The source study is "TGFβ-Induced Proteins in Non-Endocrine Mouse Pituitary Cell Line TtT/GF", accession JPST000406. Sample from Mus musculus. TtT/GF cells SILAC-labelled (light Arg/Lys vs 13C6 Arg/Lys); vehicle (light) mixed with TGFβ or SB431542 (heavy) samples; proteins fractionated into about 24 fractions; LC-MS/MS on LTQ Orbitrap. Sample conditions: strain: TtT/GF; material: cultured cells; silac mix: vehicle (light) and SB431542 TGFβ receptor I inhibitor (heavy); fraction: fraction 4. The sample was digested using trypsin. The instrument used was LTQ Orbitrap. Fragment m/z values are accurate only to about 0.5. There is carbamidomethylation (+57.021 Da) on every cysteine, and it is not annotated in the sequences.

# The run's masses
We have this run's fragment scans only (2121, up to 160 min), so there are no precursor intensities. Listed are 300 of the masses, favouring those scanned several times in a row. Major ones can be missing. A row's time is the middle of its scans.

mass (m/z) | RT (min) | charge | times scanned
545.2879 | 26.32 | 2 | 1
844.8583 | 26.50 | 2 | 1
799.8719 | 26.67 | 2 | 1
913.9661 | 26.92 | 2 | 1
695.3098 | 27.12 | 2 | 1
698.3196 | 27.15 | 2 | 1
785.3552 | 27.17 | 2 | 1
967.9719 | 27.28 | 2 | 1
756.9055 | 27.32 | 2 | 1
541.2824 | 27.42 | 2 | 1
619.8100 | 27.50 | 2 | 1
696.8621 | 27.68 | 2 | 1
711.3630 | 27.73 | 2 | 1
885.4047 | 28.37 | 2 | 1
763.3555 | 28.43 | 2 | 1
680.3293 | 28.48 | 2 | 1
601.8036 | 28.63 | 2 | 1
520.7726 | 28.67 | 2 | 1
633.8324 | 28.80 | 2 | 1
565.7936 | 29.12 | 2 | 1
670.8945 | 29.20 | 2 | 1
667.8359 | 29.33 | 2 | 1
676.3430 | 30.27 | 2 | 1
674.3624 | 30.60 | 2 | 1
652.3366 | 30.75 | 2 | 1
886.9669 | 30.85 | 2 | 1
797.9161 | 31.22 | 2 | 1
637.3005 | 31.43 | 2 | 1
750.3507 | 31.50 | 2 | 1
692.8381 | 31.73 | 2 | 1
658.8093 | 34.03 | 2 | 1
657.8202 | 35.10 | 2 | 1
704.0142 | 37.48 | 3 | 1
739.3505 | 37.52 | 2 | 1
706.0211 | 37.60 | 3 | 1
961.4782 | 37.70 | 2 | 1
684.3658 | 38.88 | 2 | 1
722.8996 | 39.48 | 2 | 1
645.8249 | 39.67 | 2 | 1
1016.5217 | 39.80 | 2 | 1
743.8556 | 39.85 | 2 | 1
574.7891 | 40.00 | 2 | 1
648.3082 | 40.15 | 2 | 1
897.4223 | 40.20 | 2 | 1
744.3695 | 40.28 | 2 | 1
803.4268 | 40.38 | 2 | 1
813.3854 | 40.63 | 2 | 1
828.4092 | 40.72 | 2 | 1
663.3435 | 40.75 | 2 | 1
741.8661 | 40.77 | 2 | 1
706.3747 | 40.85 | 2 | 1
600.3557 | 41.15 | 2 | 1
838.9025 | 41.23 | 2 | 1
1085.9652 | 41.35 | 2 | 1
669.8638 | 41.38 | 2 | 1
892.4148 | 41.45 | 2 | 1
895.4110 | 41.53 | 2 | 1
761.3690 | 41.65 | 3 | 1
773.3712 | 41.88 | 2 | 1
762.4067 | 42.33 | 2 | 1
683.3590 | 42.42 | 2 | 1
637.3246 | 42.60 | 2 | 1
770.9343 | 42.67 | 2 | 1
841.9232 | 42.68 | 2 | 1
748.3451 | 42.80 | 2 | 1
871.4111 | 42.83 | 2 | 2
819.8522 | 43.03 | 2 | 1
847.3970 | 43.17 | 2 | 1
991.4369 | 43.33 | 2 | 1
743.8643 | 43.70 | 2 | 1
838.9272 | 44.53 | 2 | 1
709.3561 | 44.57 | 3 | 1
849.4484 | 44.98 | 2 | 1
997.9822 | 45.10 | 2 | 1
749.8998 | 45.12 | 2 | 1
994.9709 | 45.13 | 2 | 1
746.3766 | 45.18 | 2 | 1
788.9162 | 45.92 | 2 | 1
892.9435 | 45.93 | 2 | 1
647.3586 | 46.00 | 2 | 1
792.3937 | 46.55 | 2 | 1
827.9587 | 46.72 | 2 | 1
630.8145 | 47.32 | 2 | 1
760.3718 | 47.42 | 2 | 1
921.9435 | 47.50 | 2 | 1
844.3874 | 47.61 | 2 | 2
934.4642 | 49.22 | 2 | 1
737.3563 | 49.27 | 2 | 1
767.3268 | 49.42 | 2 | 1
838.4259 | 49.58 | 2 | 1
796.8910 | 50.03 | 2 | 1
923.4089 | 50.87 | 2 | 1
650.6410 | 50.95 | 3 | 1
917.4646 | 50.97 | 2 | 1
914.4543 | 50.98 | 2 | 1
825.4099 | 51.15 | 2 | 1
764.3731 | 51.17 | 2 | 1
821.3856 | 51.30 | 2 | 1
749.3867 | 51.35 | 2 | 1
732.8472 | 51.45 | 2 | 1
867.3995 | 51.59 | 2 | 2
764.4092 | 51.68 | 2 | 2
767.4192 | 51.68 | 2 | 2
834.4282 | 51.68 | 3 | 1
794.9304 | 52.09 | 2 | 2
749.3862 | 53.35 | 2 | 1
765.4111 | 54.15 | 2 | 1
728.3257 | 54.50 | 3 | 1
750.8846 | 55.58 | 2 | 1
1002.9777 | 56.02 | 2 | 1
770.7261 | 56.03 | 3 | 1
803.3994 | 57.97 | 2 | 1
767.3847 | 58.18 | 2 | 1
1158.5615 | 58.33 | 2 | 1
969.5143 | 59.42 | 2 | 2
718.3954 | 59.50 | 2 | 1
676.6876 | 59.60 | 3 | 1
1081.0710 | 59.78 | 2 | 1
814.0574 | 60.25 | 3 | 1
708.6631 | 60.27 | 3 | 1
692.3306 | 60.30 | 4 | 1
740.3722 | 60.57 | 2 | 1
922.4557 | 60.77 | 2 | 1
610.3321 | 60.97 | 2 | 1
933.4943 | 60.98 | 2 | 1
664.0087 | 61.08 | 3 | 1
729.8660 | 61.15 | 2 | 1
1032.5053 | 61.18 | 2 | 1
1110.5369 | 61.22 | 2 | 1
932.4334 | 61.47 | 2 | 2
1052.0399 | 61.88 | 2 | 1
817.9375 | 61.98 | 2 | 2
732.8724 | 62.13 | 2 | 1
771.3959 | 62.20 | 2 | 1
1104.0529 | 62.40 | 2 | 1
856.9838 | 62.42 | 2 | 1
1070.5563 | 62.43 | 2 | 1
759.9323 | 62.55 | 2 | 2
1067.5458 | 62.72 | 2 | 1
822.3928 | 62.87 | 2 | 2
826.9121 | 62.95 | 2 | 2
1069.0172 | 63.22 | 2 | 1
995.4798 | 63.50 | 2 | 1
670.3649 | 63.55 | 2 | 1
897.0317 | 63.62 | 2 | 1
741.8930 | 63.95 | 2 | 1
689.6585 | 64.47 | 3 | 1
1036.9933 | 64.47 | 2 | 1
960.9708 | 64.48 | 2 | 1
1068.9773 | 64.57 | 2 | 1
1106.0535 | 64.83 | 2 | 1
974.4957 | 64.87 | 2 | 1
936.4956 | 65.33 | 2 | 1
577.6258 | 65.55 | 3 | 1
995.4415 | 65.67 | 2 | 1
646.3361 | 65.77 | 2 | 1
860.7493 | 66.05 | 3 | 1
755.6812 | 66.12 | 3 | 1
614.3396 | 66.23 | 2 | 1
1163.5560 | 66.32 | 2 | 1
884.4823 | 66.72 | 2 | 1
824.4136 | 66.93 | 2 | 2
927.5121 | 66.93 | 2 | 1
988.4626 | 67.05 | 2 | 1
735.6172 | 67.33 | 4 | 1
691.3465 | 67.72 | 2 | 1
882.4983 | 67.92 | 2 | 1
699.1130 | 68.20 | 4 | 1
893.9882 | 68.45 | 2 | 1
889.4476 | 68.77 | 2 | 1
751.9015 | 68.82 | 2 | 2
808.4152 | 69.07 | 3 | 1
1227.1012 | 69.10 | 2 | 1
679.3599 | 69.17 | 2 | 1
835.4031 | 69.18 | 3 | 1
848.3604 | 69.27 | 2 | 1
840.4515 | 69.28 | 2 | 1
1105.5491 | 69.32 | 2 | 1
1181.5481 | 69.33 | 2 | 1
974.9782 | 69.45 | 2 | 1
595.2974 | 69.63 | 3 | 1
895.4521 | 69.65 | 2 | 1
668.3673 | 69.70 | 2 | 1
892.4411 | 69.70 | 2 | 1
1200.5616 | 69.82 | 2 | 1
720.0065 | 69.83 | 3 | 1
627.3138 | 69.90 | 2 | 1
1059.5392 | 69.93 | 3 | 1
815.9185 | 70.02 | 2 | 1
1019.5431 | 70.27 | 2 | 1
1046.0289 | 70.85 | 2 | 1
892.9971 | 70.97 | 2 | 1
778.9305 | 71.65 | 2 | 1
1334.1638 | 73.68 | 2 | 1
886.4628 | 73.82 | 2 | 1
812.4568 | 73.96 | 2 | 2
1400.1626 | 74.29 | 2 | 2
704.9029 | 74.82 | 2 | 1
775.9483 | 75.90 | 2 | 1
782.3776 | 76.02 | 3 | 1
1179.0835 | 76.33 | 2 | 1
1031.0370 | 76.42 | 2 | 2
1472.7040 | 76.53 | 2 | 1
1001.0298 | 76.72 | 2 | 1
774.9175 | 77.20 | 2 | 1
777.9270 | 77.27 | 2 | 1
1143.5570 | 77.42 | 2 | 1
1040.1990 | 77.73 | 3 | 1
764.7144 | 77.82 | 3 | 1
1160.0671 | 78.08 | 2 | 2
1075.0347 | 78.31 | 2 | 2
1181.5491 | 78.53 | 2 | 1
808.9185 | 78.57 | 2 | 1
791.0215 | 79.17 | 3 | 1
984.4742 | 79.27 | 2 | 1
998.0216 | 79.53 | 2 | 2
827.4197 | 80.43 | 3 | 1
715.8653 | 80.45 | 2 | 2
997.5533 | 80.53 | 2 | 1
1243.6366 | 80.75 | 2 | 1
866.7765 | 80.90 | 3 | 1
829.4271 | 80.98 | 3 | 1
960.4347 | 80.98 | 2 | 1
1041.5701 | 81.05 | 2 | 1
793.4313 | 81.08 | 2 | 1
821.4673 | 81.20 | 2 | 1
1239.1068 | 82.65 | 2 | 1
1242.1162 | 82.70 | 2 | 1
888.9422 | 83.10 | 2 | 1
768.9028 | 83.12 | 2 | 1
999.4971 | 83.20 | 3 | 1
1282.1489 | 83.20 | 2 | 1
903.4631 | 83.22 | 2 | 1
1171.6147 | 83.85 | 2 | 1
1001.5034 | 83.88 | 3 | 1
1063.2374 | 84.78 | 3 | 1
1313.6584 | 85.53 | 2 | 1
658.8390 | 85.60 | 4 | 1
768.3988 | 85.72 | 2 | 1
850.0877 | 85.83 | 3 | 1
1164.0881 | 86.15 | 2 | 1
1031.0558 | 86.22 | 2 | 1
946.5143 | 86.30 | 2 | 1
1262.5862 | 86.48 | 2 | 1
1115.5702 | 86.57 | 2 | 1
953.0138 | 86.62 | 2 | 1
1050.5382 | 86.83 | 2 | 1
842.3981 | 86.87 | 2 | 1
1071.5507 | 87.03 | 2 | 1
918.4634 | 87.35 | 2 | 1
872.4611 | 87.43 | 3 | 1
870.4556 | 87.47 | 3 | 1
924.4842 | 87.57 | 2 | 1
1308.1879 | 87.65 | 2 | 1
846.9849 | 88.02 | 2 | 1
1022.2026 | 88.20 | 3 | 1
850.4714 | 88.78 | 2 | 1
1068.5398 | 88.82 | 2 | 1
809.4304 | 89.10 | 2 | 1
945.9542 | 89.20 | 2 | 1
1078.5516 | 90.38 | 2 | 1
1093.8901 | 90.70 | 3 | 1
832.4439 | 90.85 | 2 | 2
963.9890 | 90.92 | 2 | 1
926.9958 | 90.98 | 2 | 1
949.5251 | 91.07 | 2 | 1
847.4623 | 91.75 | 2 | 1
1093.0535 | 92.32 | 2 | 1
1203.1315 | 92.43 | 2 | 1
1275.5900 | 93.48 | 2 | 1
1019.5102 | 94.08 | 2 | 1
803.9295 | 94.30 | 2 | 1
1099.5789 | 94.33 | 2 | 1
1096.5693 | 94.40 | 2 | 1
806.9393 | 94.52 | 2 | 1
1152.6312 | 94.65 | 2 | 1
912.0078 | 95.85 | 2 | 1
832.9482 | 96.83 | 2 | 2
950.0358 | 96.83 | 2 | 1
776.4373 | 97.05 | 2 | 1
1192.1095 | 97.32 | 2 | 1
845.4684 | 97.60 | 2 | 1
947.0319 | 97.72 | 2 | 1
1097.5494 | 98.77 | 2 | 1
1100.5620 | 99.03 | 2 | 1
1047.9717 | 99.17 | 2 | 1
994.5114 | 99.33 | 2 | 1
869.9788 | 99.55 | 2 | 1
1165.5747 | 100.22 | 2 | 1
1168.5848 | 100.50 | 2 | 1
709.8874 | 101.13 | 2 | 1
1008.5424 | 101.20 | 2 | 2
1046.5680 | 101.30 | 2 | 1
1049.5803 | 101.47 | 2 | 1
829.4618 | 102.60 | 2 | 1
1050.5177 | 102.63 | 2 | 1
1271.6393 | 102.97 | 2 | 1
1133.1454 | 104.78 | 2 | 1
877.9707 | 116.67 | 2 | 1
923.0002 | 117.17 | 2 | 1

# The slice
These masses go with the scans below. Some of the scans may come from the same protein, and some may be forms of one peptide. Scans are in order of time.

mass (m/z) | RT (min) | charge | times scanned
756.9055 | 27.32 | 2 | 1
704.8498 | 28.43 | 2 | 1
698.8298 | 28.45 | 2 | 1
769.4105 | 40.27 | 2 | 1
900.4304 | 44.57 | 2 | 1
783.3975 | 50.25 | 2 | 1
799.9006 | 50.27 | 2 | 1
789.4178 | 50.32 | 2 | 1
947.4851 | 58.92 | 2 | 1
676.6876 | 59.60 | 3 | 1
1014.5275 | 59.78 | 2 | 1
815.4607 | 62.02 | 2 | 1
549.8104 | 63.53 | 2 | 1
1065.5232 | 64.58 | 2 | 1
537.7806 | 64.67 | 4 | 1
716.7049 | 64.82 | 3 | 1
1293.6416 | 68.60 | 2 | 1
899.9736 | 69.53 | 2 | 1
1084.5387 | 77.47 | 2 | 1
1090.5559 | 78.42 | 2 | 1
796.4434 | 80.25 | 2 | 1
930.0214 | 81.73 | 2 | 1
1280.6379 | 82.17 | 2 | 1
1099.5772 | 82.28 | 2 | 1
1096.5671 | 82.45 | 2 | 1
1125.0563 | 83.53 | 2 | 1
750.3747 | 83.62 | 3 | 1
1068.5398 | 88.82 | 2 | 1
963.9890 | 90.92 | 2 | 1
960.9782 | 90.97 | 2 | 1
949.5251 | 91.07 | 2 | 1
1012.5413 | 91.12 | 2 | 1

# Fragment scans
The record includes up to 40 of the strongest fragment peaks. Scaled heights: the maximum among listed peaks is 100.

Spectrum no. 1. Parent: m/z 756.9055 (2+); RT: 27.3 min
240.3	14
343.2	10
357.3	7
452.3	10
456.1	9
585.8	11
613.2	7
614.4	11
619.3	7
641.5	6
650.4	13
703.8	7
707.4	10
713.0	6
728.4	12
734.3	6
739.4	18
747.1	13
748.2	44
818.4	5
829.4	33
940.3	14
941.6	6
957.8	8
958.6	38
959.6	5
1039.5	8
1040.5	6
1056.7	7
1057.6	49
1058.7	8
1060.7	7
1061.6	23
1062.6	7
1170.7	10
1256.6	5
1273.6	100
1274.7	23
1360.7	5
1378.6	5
Peptide call: VNEIVETNR(+6.02)PDSK(+6.02) (confidence 99%)
Source protein: 26S proteasome non-ATPase regulatory subunit 6 (Psmd6, Q99JI4)
Peak labels: 240.3 y2+, 452.3 y4+, 614.4 y5+, 728.4 y6+, 829.4 y7+, 958.6 y8+, 1057.6 y9+, 1170.7 y10+, 585.8 y10++, 650.4 y11++, 707.4 y12++, 343.2 b3+, 456.1 b4+, 1061.6 b9+, 1273.6 b11+, 1360.7 b12+, 1039.5 y9-H2O+, 641.5 y11-H2O++, 1256.6 b11-NH3+, 748.2 p-H2O++, 959.6 y8+ isotope, 1058.7 y9+ isotope, 1062.6 b9+ isotope, 1274.7 b11+ isotope

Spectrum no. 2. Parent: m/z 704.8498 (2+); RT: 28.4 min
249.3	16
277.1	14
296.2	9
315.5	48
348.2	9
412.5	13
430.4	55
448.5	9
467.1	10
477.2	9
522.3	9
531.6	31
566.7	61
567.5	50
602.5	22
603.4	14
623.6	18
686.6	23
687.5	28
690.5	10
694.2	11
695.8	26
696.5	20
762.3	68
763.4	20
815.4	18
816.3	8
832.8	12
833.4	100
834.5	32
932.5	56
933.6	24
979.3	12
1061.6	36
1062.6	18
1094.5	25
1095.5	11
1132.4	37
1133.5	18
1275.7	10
Peptide call: YLAEVACGDDR(+6.02)K(+6.02) (confidence 99%)
Source protein: 14-3-3 protein theta (Ywhaq, P68254)
Peak labels: 315.5 y2+, 430.4 y3+, 602.5 y5+, 762.3 y6+, 833.4 y7+, 932.5 y8+, 467.1 y8++, 1061.6 y9+, 531.6 y9++, 1132.4 y10+, 566.7 y10++, 623.6 y11++, 277.1 b2+, 348.2 b3+, 477.2 b4+, 979.3 b9+, 1094.5 b10+, 815.4 y7-H2O+, 522.3 y9-H2O++, 249.3 a2+, 695.8 p-H2O++, 763.4 y6+ isotope, 816.3 y7-H2O+ isotope, 834.5 y7+ isotope, 933.6 y8+ isotope, 1062.6 y9+ isotope, 1095.5 b10+ isotope, 1133.5 y10+ isotope

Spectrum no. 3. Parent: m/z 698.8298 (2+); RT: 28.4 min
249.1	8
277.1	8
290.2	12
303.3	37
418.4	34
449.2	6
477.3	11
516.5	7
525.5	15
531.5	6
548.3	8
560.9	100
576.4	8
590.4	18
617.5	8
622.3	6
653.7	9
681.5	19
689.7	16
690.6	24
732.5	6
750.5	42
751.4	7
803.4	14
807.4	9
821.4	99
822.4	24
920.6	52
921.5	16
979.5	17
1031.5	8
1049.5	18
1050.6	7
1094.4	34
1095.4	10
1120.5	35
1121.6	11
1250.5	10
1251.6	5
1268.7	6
Against scan 2, this peptide measures about 12.04 Da lighter. Recurring here: that scan's b2+, b4+, b9+ and b10+. Shifted by that mass: that scan's y2+ to 303.3, y3+ to 418.4, y5+ to 590.4, y6+ to 750.5, y7+ to 821.4.
Peptide call: YLAEVACGDDRK (confidence 99%)
Source protein: 14-3-3 protein theta (Ywhaq, P68254)
Peak labels: 303.3 y2+, 418.4 y3+, 590.4 y5+, 750.5 y6+, 821.4 y7+, 920.6 y8+, 1049.5 y9+, 525.5 y9++, 1120.5 y10+, 560.9 y10++, 617.5 y11++, 277.1 b2+, 477.3 b4+, 576.4 b5+, 807.4 b7+, 979.5 b9+, 1094.4 b10+, 1250.5 b11+, 732.5 y6-H2O+, 803.4 y7-H2O+, 1031.5 y9-H2O+, 249.1 a2+, 449.2 a4+, 548.3 a5+, 689.7 p-H2O++, 751.4 y6+ isotope, 822.4 y7+ isotope, 921.5 y8+ isotope, 1050.6 y9+ isotope, 1095.4 b10+ isotope, 1121.6 y10+ isotope, 1251.6 b11+ isotope

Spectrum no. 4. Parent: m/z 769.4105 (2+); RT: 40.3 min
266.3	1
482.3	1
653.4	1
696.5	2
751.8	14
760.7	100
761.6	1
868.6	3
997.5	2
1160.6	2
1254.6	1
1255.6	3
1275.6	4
Peptide call: QK(+6.02)DYETATLSEIK(+6.02) (confidence 99%)
Source protein: Alpha-actinin-1 (Actn1, Q7TPR4)
Peak labels: 266.3 y2+, 482.3 y4+, 696.5 y6+, 868.6 y8+, 1160.6 y10+, 1275.6 y11+, 653.4 b5-NH3+, 1254.6 b11-H2O+, 1255.6 b11-NH3+, 760.7 p-H2O++

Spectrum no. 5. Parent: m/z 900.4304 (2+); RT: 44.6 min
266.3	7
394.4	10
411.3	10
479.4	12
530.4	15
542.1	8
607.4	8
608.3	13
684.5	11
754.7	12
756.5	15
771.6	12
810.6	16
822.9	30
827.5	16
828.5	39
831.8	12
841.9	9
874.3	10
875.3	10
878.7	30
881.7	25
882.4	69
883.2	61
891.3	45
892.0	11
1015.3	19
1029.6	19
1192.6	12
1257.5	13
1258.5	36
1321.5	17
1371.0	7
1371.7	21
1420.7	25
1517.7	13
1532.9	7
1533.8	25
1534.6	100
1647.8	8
Peptide call: HQYINEDEYEVNLK(+6.02) (confidence 99%)
Source protein: Ubiquitin carboxyl-terminal hydrolase 7 (Usp7, Q6A4J8)
Peak labels: 479.4 y4+, 608.3 y5+, 771.6 y6+, 1015.3 y8+, 1258.5 y10+, 1371.7 y11+, 831.8 y13++, 542.1 b4+, 1029.6 b8+, 1192.6 b9+, 1321.5 b10+, 1420.7 b11+, 1647.8 b13+, 822.9 y13-H2O++, 411.3 b3-H2O+, 882.4 b7-H2O+, 1517.7 y12-NH3+ or b12-NH3+, 1534.6 y12+ or b12+, 891.3 p-H2O++

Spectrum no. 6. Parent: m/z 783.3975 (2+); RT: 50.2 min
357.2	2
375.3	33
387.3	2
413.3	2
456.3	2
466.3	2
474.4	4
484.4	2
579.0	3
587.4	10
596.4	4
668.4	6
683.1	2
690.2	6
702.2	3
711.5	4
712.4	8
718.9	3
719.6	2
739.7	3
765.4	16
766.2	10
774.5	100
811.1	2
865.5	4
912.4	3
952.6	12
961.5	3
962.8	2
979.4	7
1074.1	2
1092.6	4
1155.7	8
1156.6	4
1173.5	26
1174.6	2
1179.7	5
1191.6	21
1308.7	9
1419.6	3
Peptide call: EKENLSYDLVPMK (confidence 99%)
Source protein: Heat shock protein 105 kDa (Hsph1, Q61699)
Peak labels: 375.3 y3+, 474.4 y4+, 587.4 y5+, 865.5 y7+, 952.6 y8+, 1179.7 y10+, 1308.7 y11+, 718.9 y12++, 387.3 b3+, 979.4 b8+, 1092.6 b9+, 1191.6 b10+, 357.2 y3-H2O+, 456.3 y4-H2O+, 596.4 b5-H2O+, 961.5 b8-H2O+, 1173.5 b10-H2O+, 774.5 p-H2O++

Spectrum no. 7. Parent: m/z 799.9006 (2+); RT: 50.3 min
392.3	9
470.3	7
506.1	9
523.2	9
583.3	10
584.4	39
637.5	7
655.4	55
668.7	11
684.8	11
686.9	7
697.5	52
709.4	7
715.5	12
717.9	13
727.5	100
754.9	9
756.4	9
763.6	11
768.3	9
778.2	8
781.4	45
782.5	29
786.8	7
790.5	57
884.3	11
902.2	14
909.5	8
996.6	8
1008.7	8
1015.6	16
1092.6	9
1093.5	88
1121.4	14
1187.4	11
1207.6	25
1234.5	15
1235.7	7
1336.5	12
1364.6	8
Peptide call: YVENPSLVLNCER(+6.02) (confidence 99%)
Source protein: Nuclear pore complex protein Nup155 (Nup155, Q99P88)
Peak labels: 470.3 y3+, 584.4 y4+, 697.5 y5+, 909.5 y7+, 996.6 y8+, 1093.5 y9+, 1207.6 y10+, 1336.5 y11+, 668.7 y11++, 392.3 b3+, 506.1 b4+, 902.2 b8+, 1015.6 b9+, 778.2 y6-H2O+, 709.4 y12-H2O++, 790.5 p-H2O++

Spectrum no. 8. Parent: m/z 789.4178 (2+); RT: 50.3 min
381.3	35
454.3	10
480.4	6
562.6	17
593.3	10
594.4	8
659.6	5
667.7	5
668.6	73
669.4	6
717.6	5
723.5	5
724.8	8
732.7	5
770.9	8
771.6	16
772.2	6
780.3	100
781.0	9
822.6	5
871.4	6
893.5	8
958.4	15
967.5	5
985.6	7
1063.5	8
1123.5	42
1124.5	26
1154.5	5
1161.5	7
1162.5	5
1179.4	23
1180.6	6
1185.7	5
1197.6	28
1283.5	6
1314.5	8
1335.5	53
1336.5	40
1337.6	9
Peptide call: EK(+6.02)ENLSYDLVPMK(+6.02) (confidence 99%)
Source protein: Heat shock protein 105 kDa (Hsph1, Q61699)
Peak labels: 381.3 y3+, 480.4 y4+, 593.3 y5+, 871.4 y7+, 958.4 y8+, 1185.7 y10+, 1314.5 y11+, 724.8 y12++, 985.6 b8+, 1197.6 b10+, 967.5 b8-H2O+, 1179.4 b10-H2O+, 780.3 p-H2O++

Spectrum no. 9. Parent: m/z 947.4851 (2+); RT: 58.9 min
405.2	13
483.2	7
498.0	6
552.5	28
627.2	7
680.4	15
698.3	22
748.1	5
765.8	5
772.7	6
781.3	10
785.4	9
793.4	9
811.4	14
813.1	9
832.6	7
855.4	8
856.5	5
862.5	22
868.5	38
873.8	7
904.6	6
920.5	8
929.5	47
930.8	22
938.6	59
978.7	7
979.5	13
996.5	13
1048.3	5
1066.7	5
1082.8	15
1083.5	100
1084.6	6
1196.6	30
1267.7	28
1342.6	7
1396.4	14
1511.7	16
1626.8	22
Peptide call: AVVLDEAISQSTQFHDK(+6.02) (confidence 99%)
Source protein: Dystonin (Dst, Q91ZU6)
Peak labels: 405.2 y3+, 552.5 y4+, 781.3 y6+, 868.5 y7+, 996.5 y8+, 1083.5 y9+, 1196.6 y10+, 1267.7 y11+, 1511.7 y13+, 813.1 y14++, 627.2 b6+, 698.3 b7+, 811.4 b8+, 1342.6 b13+, 1626.8 b15+, 979.5 y8-NH3+, 793.4 b8-H2O+, 680.4 y5+ or b7-H2O+, 862.5 y15++ or b16-H2O++, 938.6 p-H2O++, 1084.6 y9+ isotope

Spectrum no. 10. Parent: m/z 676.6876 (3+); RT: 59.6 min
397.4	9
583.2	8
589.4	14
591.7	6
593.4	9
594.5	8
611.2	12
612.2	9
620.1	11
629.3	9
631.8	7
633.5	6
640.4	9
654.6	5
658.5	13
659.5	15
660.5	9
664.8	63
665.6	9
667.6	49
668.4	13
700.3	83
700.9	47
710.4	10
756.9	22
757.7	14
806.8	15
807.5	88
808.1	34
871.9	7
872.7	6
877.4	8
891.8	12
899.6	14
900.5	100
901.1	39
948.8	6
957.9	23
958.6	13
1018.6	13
Peptide call: LDGETIPHFPANQEVLNK(+6.02) (confidence 99%)
Source protein: Adenylosuccinate synthetase isozyme 2 (Adss2, P46664)
Peak labels: 1018.6 y9+, 583.2 y10++, 700.3 y12++, 756.9 y13++, 807.5 y14++, 871.9 y15++, 900.5 y16++, 957.9 y17++, 629.3 b6+

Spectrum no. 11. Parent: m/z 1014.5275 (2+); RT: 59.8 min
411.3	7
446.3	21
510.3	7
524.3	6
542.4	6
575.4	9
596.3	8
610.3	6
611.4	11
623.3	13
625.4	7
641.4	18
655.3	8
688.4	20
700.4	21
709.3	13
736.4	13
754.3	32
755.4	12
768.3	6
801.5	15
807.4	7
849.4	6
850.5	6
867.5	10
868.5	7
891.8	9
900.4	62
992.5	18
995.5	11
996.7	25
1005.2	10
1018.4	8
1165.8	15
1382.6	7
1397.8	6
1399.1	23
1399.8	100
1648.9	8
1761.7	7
The same neutral mass as scan 10, in a different charge state and at about the same time. Shared peaks include scan 10's y9+, y12++, y14++ and y16++.
Peptide call: LDGETIPHFPANQEVLNK(+6.02) (confidence 99%)
Source protein: Adenylosuccinate synthetase isozyme 2 (Adss2, P46664)
Peak labels: 736.4 y6+, 850.5 y7+, 1018.4 y9+, 510.3 y9++, 1165.8 y10+, 1399.8 y12+, 700.4 y12++, 807.4 y14++, 900.4 y16++, 1648.9 b15+, 1761.7 b16+, 1382.6 y12-NH3+, 611.4 b6-H2O+, 709.3 b7-NH3+, 992.5 b9-H2O+

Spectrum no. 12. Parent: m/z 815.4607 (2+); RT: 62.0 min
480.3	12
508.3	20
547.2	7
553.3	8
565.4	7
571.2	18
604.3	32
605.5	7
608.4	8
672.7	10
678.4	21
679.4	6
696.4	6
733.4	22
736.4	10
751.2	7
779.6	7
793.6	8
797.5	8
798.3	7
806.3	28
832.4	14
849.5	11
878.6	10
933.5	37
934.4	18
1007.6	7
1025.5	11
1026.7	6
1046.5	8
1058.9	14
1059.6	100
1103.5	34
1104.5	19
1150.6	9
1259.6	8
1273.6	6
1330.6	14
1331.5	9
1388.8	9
Peptide call: LQESLPILQQPTEK(+6.02) (confidence 99%)
Source protein: Perilipin-3 (Plin3, Q9DBG5)
Peak labels: 480.3 y4+, 608.4 y5+, 736.4 y6+, 849.5 y7+, 1059.6 y9+, 1388.8 y12+, 571.2 b5+, 1150.6 b10+, 832.4 y7-NH3+, 553.3 b5-H2O+, 806.3 p-H2O++

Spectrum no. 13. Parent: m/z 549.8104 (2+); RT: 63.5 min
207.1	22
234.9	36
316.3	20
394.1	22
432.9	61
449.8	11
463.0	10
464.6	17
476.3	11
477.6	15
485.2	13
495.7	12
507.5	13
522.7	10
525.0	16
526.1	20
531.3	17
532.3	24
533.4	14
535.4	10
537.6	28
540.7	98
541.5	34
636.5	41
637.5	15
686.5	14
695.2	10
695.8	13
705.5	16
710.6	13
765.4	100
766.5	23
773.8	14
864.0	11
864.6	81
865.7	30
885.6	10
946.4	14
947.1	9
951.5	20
Peptide call: FSVEEIIQK(+6.02) (confidence 99%)
Source protein: Latexin (Lxn, P70202)
Peak labels: 394.1 y3+, 507.5 y4+, 636.5 y5+, 765.4 y6+, 864.6 y7+, 432.9 y7++, 951.5 y8+, 476.3 y8++, 234.9 b2+, 463.0 b4+, 705.5 b6+, 946.4 b8+, 316.3 b3-H2O+, 207.1 a2+, 540.7 p-H2O++, 637.5 y5+ isotope, 766.5 y6+ isotope, 865.7 y7+ isotope

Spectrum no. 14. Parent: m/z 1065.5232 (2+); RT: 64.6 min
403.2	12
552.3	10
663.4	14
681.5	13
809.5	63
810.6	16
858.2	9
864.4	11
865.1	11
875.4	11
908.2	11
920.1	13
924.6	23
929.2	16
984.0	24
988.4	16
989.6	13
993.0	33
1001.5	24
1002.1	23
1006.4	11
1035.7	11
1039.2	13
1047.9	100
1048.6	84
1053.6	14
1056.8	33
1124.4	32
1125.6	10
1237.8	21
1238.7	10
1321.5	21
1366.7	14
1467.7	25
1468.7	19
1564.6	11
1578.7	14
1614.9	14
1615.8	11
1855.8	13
Peptide call: CLELFTELAEDKENYKK (confidence 99%)
Source protein: Heat shock protein HSP 90-alpha (Hsp90aa1, P07901)
Peak labels: 552.3 y4+, 681.5 y5+, 809.5 y6+, 924.6 y7+, 1053.6 y8+, 1124.4 y9+, 1237.8 y10+, 1366.7 y11+, 1467.7 y12+, 1614.9 y13+, 864.4 y14++, 929.2 y15++, 403.2 b3+, 663.4 b5+, 1006.4 b8+, 1321.5 b11+, 1578.7 b13+, 1855.8 b15+, 1035.7 y8-H2O+, 875.4 b7-H2O+, 988.4 b8-H2O+, 1056.8 p-H2O++, 810.6 y6+ isotope, 1125.6 y9+ isotope, 1238.7 y10+ isotope, 1468.7 y12+ isotope, 1615.8 y13+ isotope

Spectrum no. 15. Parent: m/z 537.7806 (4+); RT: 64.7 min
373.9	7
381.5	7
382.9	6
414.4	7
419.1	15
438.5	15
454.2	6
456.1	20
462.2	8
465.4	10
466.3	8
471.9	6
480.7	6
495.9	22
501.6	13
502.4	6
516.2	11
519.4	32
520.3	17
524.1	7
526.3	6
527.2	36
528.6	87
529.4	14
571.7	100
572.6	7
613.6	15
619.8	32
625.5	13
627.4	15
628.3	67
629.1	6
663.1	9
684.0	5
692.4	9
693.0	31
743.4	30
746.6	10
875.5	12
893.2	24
Peptide call: CLELFTELAEDK(+6.02)ENYK(+6.02)K(+6.02) (confidence 99%)
Source protein: Heat shock protein HSP 90-alpha (Hsp90aa1, P07901)
Peak labels: 414.4 y6++, 571.7 y9++, 628.3 y10++, 419.1 y10+++, 462.2 y11+++, 743.4 y12++, 495.9 y12+++, 516.2 b4+, 663.1 b5+, 893.2 b7+, 693.0 y11++ or y5+

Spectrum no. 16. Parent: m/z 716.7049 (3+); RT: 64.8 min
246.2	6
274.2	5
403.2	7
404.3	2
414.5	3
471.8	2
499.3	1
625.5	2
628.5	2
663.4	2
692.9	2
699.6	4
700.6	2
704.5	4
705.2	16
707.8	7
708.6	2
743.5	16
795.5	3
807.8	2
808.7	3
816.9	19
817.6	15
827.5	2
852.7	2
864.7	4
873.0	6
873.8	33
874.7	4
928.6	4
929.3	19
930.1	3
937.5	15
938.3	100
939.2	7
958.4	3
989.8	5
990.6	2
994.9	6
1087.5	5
The same neutral mass as scan 15, in a different charge state and at about the same time. The peaks in common include that scan's y6++, y10++ and y12++.
Peptide call: CLELFTELAEDK(+6.02)ENYK(+6.02)K(+6.02) (confidence 99%)
Source protein: Heat shock protein HSP 90-alpha (Hsp90aa1, P07901)
Peak labels: 827.5 y6+, 414.5 y6++, 628.5 y10++, 692.9 y11++, 743.5 y12++, 816.9 y13++, 873.8 y14++, 938.3 y15++, 274.2 b2+, 403.2 b3+, 246.2 a2+, 929.3 y15-H2O++ or y15-NH3++, 404.3 b3+ isotope

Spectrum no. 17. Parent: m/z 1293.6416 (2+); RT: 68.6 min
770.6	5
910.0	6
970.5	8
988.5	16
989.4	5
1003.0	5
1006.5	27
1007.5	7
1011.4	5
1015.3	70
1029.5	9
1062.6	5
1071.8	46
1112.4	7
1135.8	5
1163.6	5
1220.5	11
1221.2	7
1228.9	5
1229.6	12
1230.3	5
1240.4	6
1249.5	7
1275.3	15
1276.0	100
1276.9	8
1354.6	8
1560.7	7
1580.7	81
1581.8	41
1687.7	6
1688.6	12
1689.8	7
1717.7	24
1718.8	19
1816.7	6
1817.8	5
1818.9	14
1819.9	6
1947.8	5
Peptide call: ESVELPLTHPEYYEEMGIKPPK (confidence 99%)
Source protein: 26S proteasome regulatory subunit 4 (Psmc1, P62192)
Peak labels: 770.6 y7+, 1354.6 y11+, 1580.7 y13+, 1717.7 y14+, 1818.9 y15+, 910.0 y15++, 1015.3 y17++, 1071.8 y18++, 1229.6 y21++, 1006.5 b9+, 1687.7 b14+, 1816.7 b15+, 1947.8 b16+, 1003.0 b17++, 1011.4 y9-NH3+, 1062.6 y18-H2O++, 988.5 b9-H2O+, 989.4 b9-H2O+ isotope, 1007.5 b9+ isotope, 1581.8 y13+ isotope, 1718.8 y14+ isotope, 1817.8 b15+ isotope, 1819.9 y15+ isotope

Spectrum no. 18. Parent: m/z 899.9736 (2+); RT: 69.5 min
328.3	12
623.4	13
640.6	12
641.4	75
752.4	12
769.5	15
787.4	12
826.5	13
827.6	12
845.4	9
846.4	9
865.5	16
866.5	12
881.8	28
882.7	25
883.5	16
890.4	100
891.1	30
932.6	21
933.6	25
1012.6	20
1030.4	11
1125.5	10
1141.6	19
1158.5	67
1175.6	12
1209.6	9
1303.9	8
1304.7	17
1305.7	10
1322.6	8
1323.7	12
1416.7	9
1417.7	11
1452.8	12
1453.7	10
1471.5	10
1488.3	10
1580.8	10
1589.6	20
Peptide call: GLIVYQLENQPSEFR(+6.02) (confidence 99%)
Source protein: mRNA export factor (Rae1, Q8C570)
Peak labels: 328.3 y2+, 641.4 y5+, 769.5 y6+, 1125.5 y9+, 1416.7 y11+, 787.4 b7+, 1030.4 b9+, 1158.5 b10+, 623.4 y5-H2O+, 752.4 y6-NH3+, 865.5 y7-H2O+, 1141.6 b10-NH3+, 1012.6 y8+ or b9-H2O+, 891.1 p-H2O++

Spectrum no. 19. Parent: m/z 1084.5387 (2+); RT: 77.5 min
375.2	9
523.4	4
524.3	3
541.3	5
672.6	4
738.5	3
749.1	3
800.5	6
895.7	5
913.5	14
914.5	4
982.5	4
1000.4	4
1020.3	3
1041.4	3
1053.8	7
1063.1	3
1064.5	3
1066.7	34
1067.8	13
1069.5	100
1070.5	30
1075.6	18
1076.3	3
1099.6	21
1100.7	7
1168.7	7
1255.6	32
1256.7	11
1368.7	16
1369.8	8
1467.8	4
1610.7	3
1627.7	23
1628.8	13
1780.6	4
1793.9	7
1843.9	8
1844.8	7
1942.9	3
Peptide call: KPVTDCVISVPSFFTDAER (confidence 99%)
Source protein: Heat shock protein 105 kDa (Hsph1, Q61699)
Peak labels: 375.2 y3+, 738.5 y6+, 1069.5 y9+, 1255.6 y11+, 1368.7 y12+, 1467.8 y13+, 1627.7 y14+, 1843.9 y16+, 1942.9 y17+, 541.3 b5+, 800.5 b7+, 913.5 b8+, 1000.4 b9+, 1099.6 b10+, 1793.9 b16+, 1610.7 y14-NH3+, 523.4 b5-H2O+, 982.5 b9-H2O+, 1075.6 p-H2O++, 914.5 b8+ isotope, 1070.5 y9+ isotope, 1100.7 b10+ isotope, 1256.7 y11+ isotope, 1369.8 y12+ isotope, 1628.8 y14+ isotope, 1844.8 y16+ isotope

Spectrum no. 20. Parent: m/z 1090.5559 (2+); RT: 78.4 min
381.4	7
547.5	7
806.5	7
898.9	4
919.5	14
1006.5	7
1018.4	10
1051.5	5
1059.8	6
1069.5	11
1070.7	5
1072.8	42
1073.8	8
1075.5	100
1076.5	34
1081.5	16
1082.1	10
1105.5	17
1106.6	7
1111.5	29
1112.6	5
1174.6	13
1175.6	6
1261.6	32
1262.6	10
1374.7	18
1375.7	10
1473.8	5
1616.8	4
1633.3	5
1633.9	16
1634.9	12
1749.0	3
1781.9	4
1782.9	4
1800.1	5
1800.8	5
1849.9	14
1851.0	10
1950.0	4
Peptide call: K(+6.02)PVTDCVISVPSFFTDAER(+6.02) (confidence 99%)
Source protein: Heat shock protein 105 kDa (Hsph1, Q61699)
Peak labels: 381.4 y3+, 1075.5 y9+, 1174.6 y10+, 1261.6 y11+, 1374.7 y12+, 1473.8 y13+, 1633.9 y14+, 1749.0 y15+, 1849.9 y16+, 547.5 b5+, 806.5 b7+, 919.5 b8+, 1006.5 b9+, 1105.5 b10+, 1800.1 b16+, 1616.8 y14-NH3+, 1781.9 b16-H2O+, 1081.5 p-H2O++, 1076.5 y9+ isotope, 1106.6 b10+ isotope, 1175.6 y10+ isotope, 1262.6 y11+ isotope, 1375.7 y12+ isotope, 1634.9 y14+ isotope, 1851.0 y16+ isotope

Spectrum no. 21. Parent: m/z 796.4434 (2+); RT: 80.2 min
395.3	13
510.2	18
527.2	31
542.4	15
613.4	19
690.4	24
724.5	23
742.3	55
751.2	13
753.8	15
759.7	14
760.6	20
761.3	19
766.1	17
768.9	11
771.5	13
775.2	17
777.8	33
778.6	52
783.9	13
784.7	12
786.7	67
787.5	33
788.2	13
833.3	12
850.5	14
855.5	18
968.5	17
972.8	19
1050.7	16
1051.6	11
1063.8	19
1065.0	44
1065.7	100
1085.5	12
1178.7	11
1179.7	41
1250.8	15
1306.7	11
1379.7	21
Peptide call: IVEANPLLEAFGNAK(+6.02) (confidence 99%)
Source protein: Unconventional myosin-VI (Myo6, Q64331)
Peak labels: 542.4 y5+, 613.4 y6+, 742.3 y7+, 855.5 y8+, 968.5 y9+, 1065.7 y10+, 1179.7 y11+, 1250.8 y12+, 1379.7 y13+, 690.4 y13++, 527.2 b5+, 850.5 b8+, 1050.7 b10+, 510.2 b5-NH3+, 395.3 y4+ or b4-H2O+, 1051.6 b10+ isotope

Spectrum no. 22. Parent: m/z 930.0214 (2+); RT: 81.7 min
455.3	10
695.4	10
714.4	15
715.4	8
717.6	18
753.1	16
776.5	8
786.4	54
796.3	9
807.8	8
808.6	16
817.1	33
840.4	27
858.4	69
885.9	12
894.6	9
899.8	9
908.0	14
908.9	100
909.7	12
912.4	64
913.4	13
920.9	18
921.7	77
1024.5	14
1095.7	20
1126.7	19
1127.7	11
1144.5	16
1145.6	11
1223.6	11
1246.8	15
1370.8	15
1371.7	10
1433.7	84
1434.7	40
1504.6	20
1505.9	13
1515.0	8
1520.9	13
Peptide call: LLQAPLQADLTEQVWK(+6.02) (confidence 99%)
Source protein: Scavenger receptor class A member 5 (Scara5, Q8K299)
Peak labels: 695.4 y5+, 796.3 y6+, 1024.5 y8+, 1095.7 y9+, 1223.6 y10+, 1433.7 y12+, 717.6 y12++, 1504.6 y13+, 753.1 y13++, 817.1 y14++, 1520.9 b14+, 920.9 p-H2O++, 1434.7 y12+ isotope

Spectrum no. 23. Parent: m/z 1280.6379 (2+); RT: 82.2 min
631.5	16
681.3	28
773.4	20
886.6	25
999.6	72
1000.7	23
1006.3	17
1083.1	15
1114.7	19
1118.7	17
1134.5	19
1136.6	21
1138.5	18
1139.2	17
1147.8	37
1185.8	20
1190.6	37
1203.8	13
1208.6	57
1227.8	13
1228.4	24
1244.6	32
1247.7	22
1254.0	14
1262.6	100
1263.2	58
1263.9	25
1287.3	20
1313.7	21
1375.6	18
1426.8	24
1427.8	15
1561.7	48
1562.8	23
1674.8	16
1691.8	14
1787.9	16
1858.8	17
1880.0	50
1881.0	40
Peptide call: HEEGLDTSHQLQADILAATQNLR (confidence 99%)
Source protein: Transmembrane protein 119 (Tmem119, Q8R138)
Peak labels: 631.5 y5+, 773.4 y7+, 886.6 y8+, 999.6 y9+, 1114.7 y10+, 1185.8 y11+, 1313.7 y12+, 1426.8 y13+, 1691.8 y15+, 1880.0 y17+, 1083.1 y20++, 1147.8 y21++, 681.3 b6+, 1134.5 b10+, 1247.7 b11+, 1375.6 b12+, 1561.7 b14+, 1674.8 b15+, 1787.9 b16+, 1858.8 b17+, 1000.7 y9+ isotope, 1427.8 y13+ isotope, 1562.8 b14+ isotope, 1881.0 y17+ isotope

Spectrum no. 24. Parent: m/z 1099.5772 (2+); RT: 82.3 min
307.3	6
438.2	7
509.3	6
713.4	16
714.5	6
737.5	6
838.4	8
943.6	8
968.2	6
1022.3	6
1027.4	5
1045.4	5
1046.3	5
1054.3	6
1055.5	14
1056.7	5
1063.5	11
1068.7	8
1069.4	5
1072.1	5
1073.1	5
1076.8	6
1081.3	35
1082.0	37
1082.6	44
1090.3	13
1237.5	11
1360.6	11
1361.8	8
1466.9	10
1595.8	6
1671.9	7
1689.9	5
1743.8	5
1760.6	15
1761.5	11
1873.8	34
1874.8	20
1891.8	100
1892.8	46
Peptide call: LQTFLETQSQALTEVAMPGK(+6.02) (confidence 90%)
Source protein: Dystonin (Dst, Q91ZU6)
Peak labels: 307.3 y3+, 438.2 y4+, 509.3 y5+, 737.5 y7+, 838.4 y8+, 1022.3 y10+, 1237.5 y12+, 1466.9 y14+, 1595.8 y15+, 1360.6 b12+, 1689.9 b15+, 1760.6 b16+, 1891.8 b17+, 943.6 b8-H2O+, 1671.9 b15-H2O+, 1743.8 b16-NH3+, 1873.8 b17-H2O+, 1090.3 p-H2O++, 1361.8 b12+ isotope, 1761.5 b16+ isotope, 1892.8 b17+ isotope

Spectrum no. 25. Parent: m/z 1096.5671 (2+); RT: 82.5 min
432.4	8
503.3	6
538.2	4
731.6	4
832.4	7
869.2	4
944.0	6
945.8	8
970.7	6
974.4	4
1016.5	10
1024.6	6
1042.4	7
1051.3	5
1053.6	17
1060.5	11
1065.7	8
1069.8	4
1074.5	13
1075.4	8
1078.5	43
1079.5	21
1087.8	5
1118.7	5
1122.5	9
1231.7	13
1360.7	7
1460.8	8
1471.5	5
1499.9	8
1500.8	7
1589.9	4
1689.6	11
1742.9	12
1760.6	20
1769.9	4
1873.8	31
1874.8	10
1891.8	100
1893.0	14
Against scan 24, this peptide measures about 6.02 Da lighter. Shared peaks include scan 24's b12+, b15+ and b17+. Moved by the same mass: scan 24's y4+ to 432.4, y5+ to 503.3, y8+ to 832.4, y10+ to 1016.5, y12+ to 1231.7.
Peptide call: LQTFLETQSQALTEVAMPGK (confidence 99%)
Source protein: Dystonin (Dst, Q91ZU6)
Peak labels: 432.4 y4+, 503.3 y5+, 832.4 y8+, 1016.5 y10+, 1231.7 y12+, 1460.8 y14+, 1589.9 y15+, 1360.7 b12+, 1689.6 b15+, 1891.8 b17+, 1742.9 b16-H2O+, 1873.8 b17-H2O+, 1087.8 p-H2O++, 1874.8 b17-H2O+ isotope

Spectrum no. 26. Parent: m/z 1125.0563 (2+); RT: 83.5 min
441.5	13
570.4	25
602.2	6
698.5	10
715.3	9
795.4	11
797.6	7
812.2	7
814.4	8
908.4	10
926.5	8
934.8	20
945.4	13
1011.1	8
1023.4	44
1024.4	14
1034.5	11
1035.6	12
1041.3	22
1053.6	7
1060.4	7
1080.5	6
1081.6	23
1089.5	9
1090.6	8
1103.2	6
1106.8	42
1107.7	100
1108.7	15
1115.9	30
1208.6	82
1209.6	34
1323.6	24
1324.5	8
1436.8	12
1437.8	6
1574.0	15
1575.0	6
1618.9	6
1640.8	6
Peptide call: EHDFFHLDPTNVVLFEQR(+6.02) (confidence 99%)
Source protein: UDP-N-acetylhexosamine pyrophosphorylase-like protein 1 (Uap1l1, Q3TW96)
Peak labels: 698.5 y5+, 797.6 y6+, 1208.6 y10+, 1323.6 y11+, 1436.8 y12+, 1574.0 y13+, 934.8 y15++, 1060.4 y17++, 926.5 b7+, 1041.3 b8+, 795.4 b6-H2O+, 908.4 b7-H2O+, 1023.4 b8-H2O+, 1115.9 p-H2O++, 1024.4 b8-H2O+ isotope, 1209.6 y10+ isotope, 1324.5 y11+ isotope, 1437.8 y12+ isotope, 1575.0 y13+ isotope

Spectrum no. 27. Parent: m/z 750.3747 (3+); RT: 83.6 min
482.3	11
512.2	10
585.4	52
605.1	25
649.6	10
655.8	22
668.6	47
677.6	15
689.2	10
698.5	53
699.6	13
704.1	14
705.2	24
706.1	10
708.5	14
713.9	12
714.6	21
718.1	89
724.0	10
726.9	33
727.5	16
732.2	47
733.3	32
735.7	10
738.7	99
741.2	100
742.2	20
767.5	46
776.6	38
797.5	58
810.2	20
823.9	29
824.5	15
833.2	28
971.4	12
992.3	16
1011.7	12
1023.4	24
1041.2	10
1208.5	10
Same neutral mass as scan 26, at another charge and at about the same time. The peaks in common include that scan's y5+, y6+ and y10+.
Peptide call: EHDFFHLDPTNVVLFEQR(+6.02) (confidence 90%)
Source protein: UDP-N-acetylhexosamine pyrophosphorylase-like protein 1 (Uap1l1, Q3TW96)
Peak labels: 585.4 y4+, 698.5 y5+, 797.5 y6+, 1208.5 y10+, 605.1 y10++, 992.3 y16++, 677.6 b11++, 726.9 b12++, 776.6 b13++, 833.2 b14++, 971.4 b16++, 1023.4 b8-H2O+, 668.6 b11-H2O++, 718.1 b12-H2O++, 767.5 b13-H2O++, 699.6 y5+ isotope

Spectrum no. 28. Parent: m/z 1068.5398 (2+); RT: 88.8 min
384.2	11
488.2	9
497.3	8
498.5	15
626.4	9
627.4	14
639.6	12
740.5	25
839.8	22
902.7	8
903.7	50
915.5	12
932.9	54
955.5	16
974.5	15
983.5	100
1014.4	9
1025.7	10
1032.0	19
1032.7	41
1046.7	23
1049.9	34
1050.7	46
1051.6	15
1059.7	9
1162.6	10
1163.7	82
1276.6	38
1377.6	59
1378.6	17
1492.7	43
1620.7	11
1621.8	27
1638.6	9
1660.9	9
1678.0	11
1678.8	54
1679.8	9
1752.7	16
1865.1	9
Peptide call: GITWGEDTLMEYLENPK(+6.02)K(+6.02) (confidence 99%)
Source protein: Cytochrome c, somatic (Cycs, P62897)
Peak labels: 384.2 y3+, 498.5 y4+, 627.4 y5+, 740.5 y6+, 903.7 y7+, 1032.7 y8+, 1163.7 y9+, 1276.6 y10+, 1377.6 y11+, 1492.7 y12+, 1621.8 y13+, 1678.8 y14+, 839.8 y14++, 1865.1 y15+, 932.9 y15++, 983.5 y16++, 1638.6 b14+, 1752.7 b15+, 1660.9 y14-H2O+, 974.5 y16-H2O++, 497.3 b5-H2O+, 626.4 b6-H2O+, 955.5 b9-H2O+, 1620.7 b14-H2O+, 1059.7 p-H2O++, 1679.8 y14+ isotope

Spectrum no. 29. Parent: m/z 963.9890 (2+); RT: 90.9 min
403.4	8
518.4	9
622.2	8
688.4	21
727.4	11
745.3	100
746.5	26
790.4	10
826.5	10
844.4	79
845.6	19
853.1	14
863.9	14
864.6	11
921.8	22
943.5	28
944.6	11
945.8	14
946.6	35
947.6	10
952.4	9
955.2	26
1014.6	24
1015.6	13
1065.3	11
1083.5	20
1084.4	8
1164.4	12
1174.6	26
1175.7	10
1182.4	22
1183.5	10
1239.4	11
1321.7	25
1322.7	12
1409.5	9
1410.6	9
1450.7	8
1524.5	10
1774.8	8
Peptide call: ISFEEFCAVVGGLDIHK(+6.02) (confidence 99%)
Source protein: Calcineurin subunit B type 1 (Ppp3r1, Q63810)
Peak labels: 403.4 y3+, 518.4 y4+, 688.4 y6+, 745.3 y7+, 844.4 y8+, 943.5 y9+, 1014.6 y10+, 1174.6 y11+, 1321.7 y12+, 1450.7 y13+, 790.4 y14++, 863.9 y15++, 1083.5 b9+, 1182.4 b10+, 1409.5 b13+, 1524.5 b14+, 1774.8 b16+, 727.4 y7-H2O+, 826.5 y8-H2O+, 1164.4 b10-H2O+, 955.2 p-H2O++, 746.5 y7+ isotope, 944.6 y9+ isotope, 1015.6 y10+ isotope, 1084.4 b9+ isotope, 1175.7 y11+ isotope, 1183.5 b10+ isotope, 1322.7 y12+ isotope, 1410.6 b13+ isotope

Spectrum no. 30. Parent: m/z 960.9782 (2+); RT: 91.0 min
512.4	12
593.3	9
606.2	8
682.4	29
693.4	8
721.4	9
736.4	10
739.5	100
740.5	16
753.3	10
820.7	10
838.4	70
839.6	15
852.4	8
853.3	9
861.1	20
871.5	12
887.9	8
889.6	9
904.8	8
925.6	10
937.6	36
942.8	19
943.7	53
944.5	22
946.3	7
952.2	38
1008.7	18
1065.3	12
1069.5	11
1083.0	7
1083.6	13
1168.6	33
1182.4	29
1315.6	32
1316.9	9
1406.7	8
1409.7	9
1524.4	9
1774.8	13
Compared with scan 29, the neutral mass is about 6.02 Da lighter. The peaks in common include scan 29's b9+, b10+, b13+ and b16+. Shifted by that mass: that scan's y4+ to 512.4, y6+ to 682.4, y7+ to 739.5, y8+ to 838.4, y9+ to 937.6.
Peptide call: ISFEEFCAVVGGLDIHK (confidence 99%)
Source protein: Calcineurin subunit B type 1 (Ppp3r1, Q63810)
Peak labels: 512.4 y4+, 682.4 y6+, 739.5 y7+, 838.4 y8+, 937.6 y9+, 1008.7 y10+, 1168.6 y11+, 1315.6 y12+, 861.1 y15++, 904.8 y16++, 606.2 b5+, 753.3 b6+, 1083.6 b9+, 1182.4 b10+, 1409.7 b13+, 1774.8 b16+, 887.9 b16++, 721.4 y7-H2O+, 736.4 b6-NH3+, 1065.3 b9-H2O+, 952.2 p-H2O++, 740.5 y7+ isotope, 839.6 y8+ isotope

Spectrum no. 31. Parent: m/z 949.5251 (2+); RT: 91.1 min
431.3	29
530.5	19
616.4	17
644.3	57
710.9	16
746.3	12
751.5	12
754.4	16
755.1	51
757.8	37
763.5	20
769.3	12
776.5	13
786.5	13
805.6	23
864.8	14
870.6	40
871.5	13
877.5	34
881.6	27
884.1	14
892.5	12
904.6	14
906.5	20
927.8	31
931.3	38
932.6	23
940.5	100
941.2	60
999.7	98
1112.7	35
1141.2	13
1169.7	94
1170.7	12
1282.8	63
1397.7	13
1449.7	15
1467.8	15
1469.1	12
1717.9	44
Peptide call: IGSDQDLGIELLNVLHR(+6.02) (confidence 99%)
Source protein: HEAT repeat-containing protein 5A (Heatr5a, Q5PRF0)
Peak labels: 431.3 y3+, 530.5 y4+, 644.3 y5+, 757.8 y6+, 870.6 y7+, 999.7 y8+, 1112.7 y9+, 1169.7 y10+, 1282.8 y11+, 1397.7 y12+, 763.5 y13++, 864.8 y15++, 616.4 b6+, 786.5 b8+, 1467.8 b14+, 1717.9 b16+, 884.1 y16-H2O++, 769.3 b8-NH3+, 881.6 b9-H2O+, 1449.7 b14-H2O+, 940.5 p-H2O++, 871.5 y7+ isotope, 1170.7 y10+ isotope

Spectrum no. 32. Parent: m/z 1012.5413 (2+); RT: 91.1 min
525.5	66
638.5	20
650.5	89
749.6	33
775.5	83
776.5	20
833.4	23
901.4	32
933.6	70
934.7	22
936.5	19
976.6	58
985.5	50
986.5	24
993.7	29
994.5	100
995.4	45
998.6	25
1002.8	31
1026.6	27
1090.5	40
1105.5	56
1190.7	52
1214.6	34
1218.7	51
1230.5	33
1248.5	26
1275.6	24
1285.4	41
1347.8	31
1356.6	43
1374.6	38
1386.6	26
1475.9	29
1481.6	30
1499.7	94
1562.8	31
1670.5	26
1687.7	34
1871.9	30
Peptide call: VAEVLINHSQASVPAWFR (confidence 55%); or FLPWMILVSWTSHHIR via the M+1 peak (confidence 10%); or none of these (confidence 35%)
Source protein: URB2 ribosome biogenesis 2 homolog (S. cerevisiae) (Urb2, E9Q7L1), if the peptide is right
Peak labels, assuming the first: 775.5 y6+, 933.6 y8+, 1285.4 y11+, 776.5 y6+ isotope, 934.7 y8+ isotope

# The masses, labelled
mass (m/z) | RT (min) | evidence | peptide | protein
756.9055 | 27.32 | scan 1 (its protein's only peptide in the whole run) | VNEIVETNR(+6.02)PDSK(+6.02) | Psmd6 (rests on one peptide)
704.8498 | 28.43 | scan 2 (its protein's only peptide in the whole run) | YLAEVACGDDR(+6.02)K(+6.02) | Ywhaq (rests on one peptide)
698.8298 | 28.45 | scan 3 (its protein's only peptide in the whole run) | YLAEVACGDDRK | Ywhaq (rests on one peptide)
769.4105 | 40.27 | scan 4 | QK(+6.02)DYETATLSEIK(+6.02) | Actn1
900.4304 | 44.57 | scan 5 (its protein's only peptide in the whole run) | HQYINEDEYEVNLK(+6.02) | Usp7 (rests on one peptide)
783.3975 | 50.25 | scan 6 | EKENLSYDLVPMK | Hsph1
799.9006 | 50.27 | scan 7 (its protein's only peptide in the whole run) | YVENPSLVLNCER(+6.02) | Nup155 (rests on one peptide)
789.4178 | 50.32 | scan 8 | EK(+6.02)ENLSYDLVPMK(+6.02) | Hsph1
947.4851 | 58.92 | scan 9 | AVVLDEAISQSTQFHDK(+6.02) | Dst
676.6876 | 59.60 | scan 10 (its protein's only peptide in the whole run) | LDGETIPHFPANQEVLNK(+6.02) | Adss2 (rests on one peptide)
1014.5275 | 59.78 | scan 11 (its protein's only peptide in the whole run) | LDGETIPHFPANQEVLNK(+6.02) | Adss2 (rests on one peptide)
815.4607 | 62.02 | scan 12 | LQESLPILQQPTEK(+6.02) | Plin3
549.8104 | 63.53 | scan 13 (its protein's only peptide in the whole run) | FSVEEIIQK(+6.02) | Lxn (rests on one peptide)
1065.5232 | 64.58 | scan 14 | CLELFTELAEDKENYKK | Hsp90aa1
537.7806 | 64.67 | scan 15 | CLELFTELAEDK(+6.02)ENYK(+6.02)K(+6.02) | Hsp90aa1
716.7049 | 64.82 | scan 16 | CLELFTELAEDK(+6.02)ENYK(+6.02)K(+6.02) | Hsp90aa1
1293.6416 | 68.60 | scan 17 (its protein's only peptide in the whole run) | ESVELPLTHPEYYEEMGIKPPK | Psmc1 (rests on one peptide)
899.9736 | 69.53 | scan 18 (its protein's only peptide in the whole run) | GLIVYQLENQPSEFR(+6.02) | Rae1 (rests on one peptide)
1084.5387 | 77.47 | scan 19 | KPVTDCVISVPSFFTDAER | Hsph1
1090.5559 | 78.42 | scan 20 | K(+6.02)PVTDCVISVPSFFTDAER(+6.02) | Hsph1
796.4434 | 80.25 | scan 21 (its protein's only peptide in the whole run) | IVEANPLLEAFGNAK(+6.02) | Myo6 (rests on one peptide)
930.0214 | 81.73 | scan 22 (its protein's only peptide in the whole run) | LLQAPLQADLTEQVWK(+6.02) | Scara5 (rests on one peptide)
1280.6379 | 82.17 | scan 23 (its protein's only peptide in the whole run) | HEEGLDTSHQLQADILAATQNLR | Tmem119 (rests on one peptide)
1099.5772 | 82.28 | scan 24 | LQTFLETQSQALTEVAMPGK(+6.02) | Dst
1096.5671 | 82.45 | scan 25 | LQTFLETQSQALTEVAMPGK | Dst
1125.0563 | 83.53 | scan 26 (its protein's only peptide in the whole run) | EHDFFHLDPTNVVLFEQR(+6.02) | Uap1l1 (rests on one peptide)
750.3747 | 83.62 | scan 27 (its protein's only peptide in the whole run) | EHDFFHLDPTNVVLFEQR(+6.02) | Uap1l1 (rests on one peptide)
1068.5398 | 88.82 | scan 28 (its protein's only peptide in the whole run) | GITWGEDTLMEYLENPK(+6.02)K(+6.02) | Cycs (rests on one peptide)
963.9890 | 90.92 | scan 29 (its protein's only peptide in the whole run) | ISFEEFCAVVGGLDIHK(+6.02) | Ppp3r1 (rests on one peptide)
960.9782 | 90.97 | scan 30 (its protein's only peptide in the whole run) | ISFEEFCAVVGGLDIHK | Ppp3r1 (rests on one peptide)
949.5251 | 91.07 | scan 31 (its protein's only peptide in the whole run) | IGSDQDLGIELLNVLHR(+6.02) | Heatr5a (rests on one peptide)
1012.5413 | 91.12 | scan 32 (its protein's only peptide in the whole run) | VAEVLINHSQASVPAWFR (uncertain) | Urb2, if the peptide is right (rests on one peptide)

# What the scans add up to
- Scans 6, 8, 19 and 20: 2 peptides of Heat shock protein 105 kDa (Hsph1, Q61699). These scans cover residues 83-95 and 135-153 of its 858 residues.
- Scans 9, 24 and 25: 2 peptides of Dystonin (Dst, Q91ZU6). These scans cover residues 4209-4228 and 5859-5875 of its 7393 residues.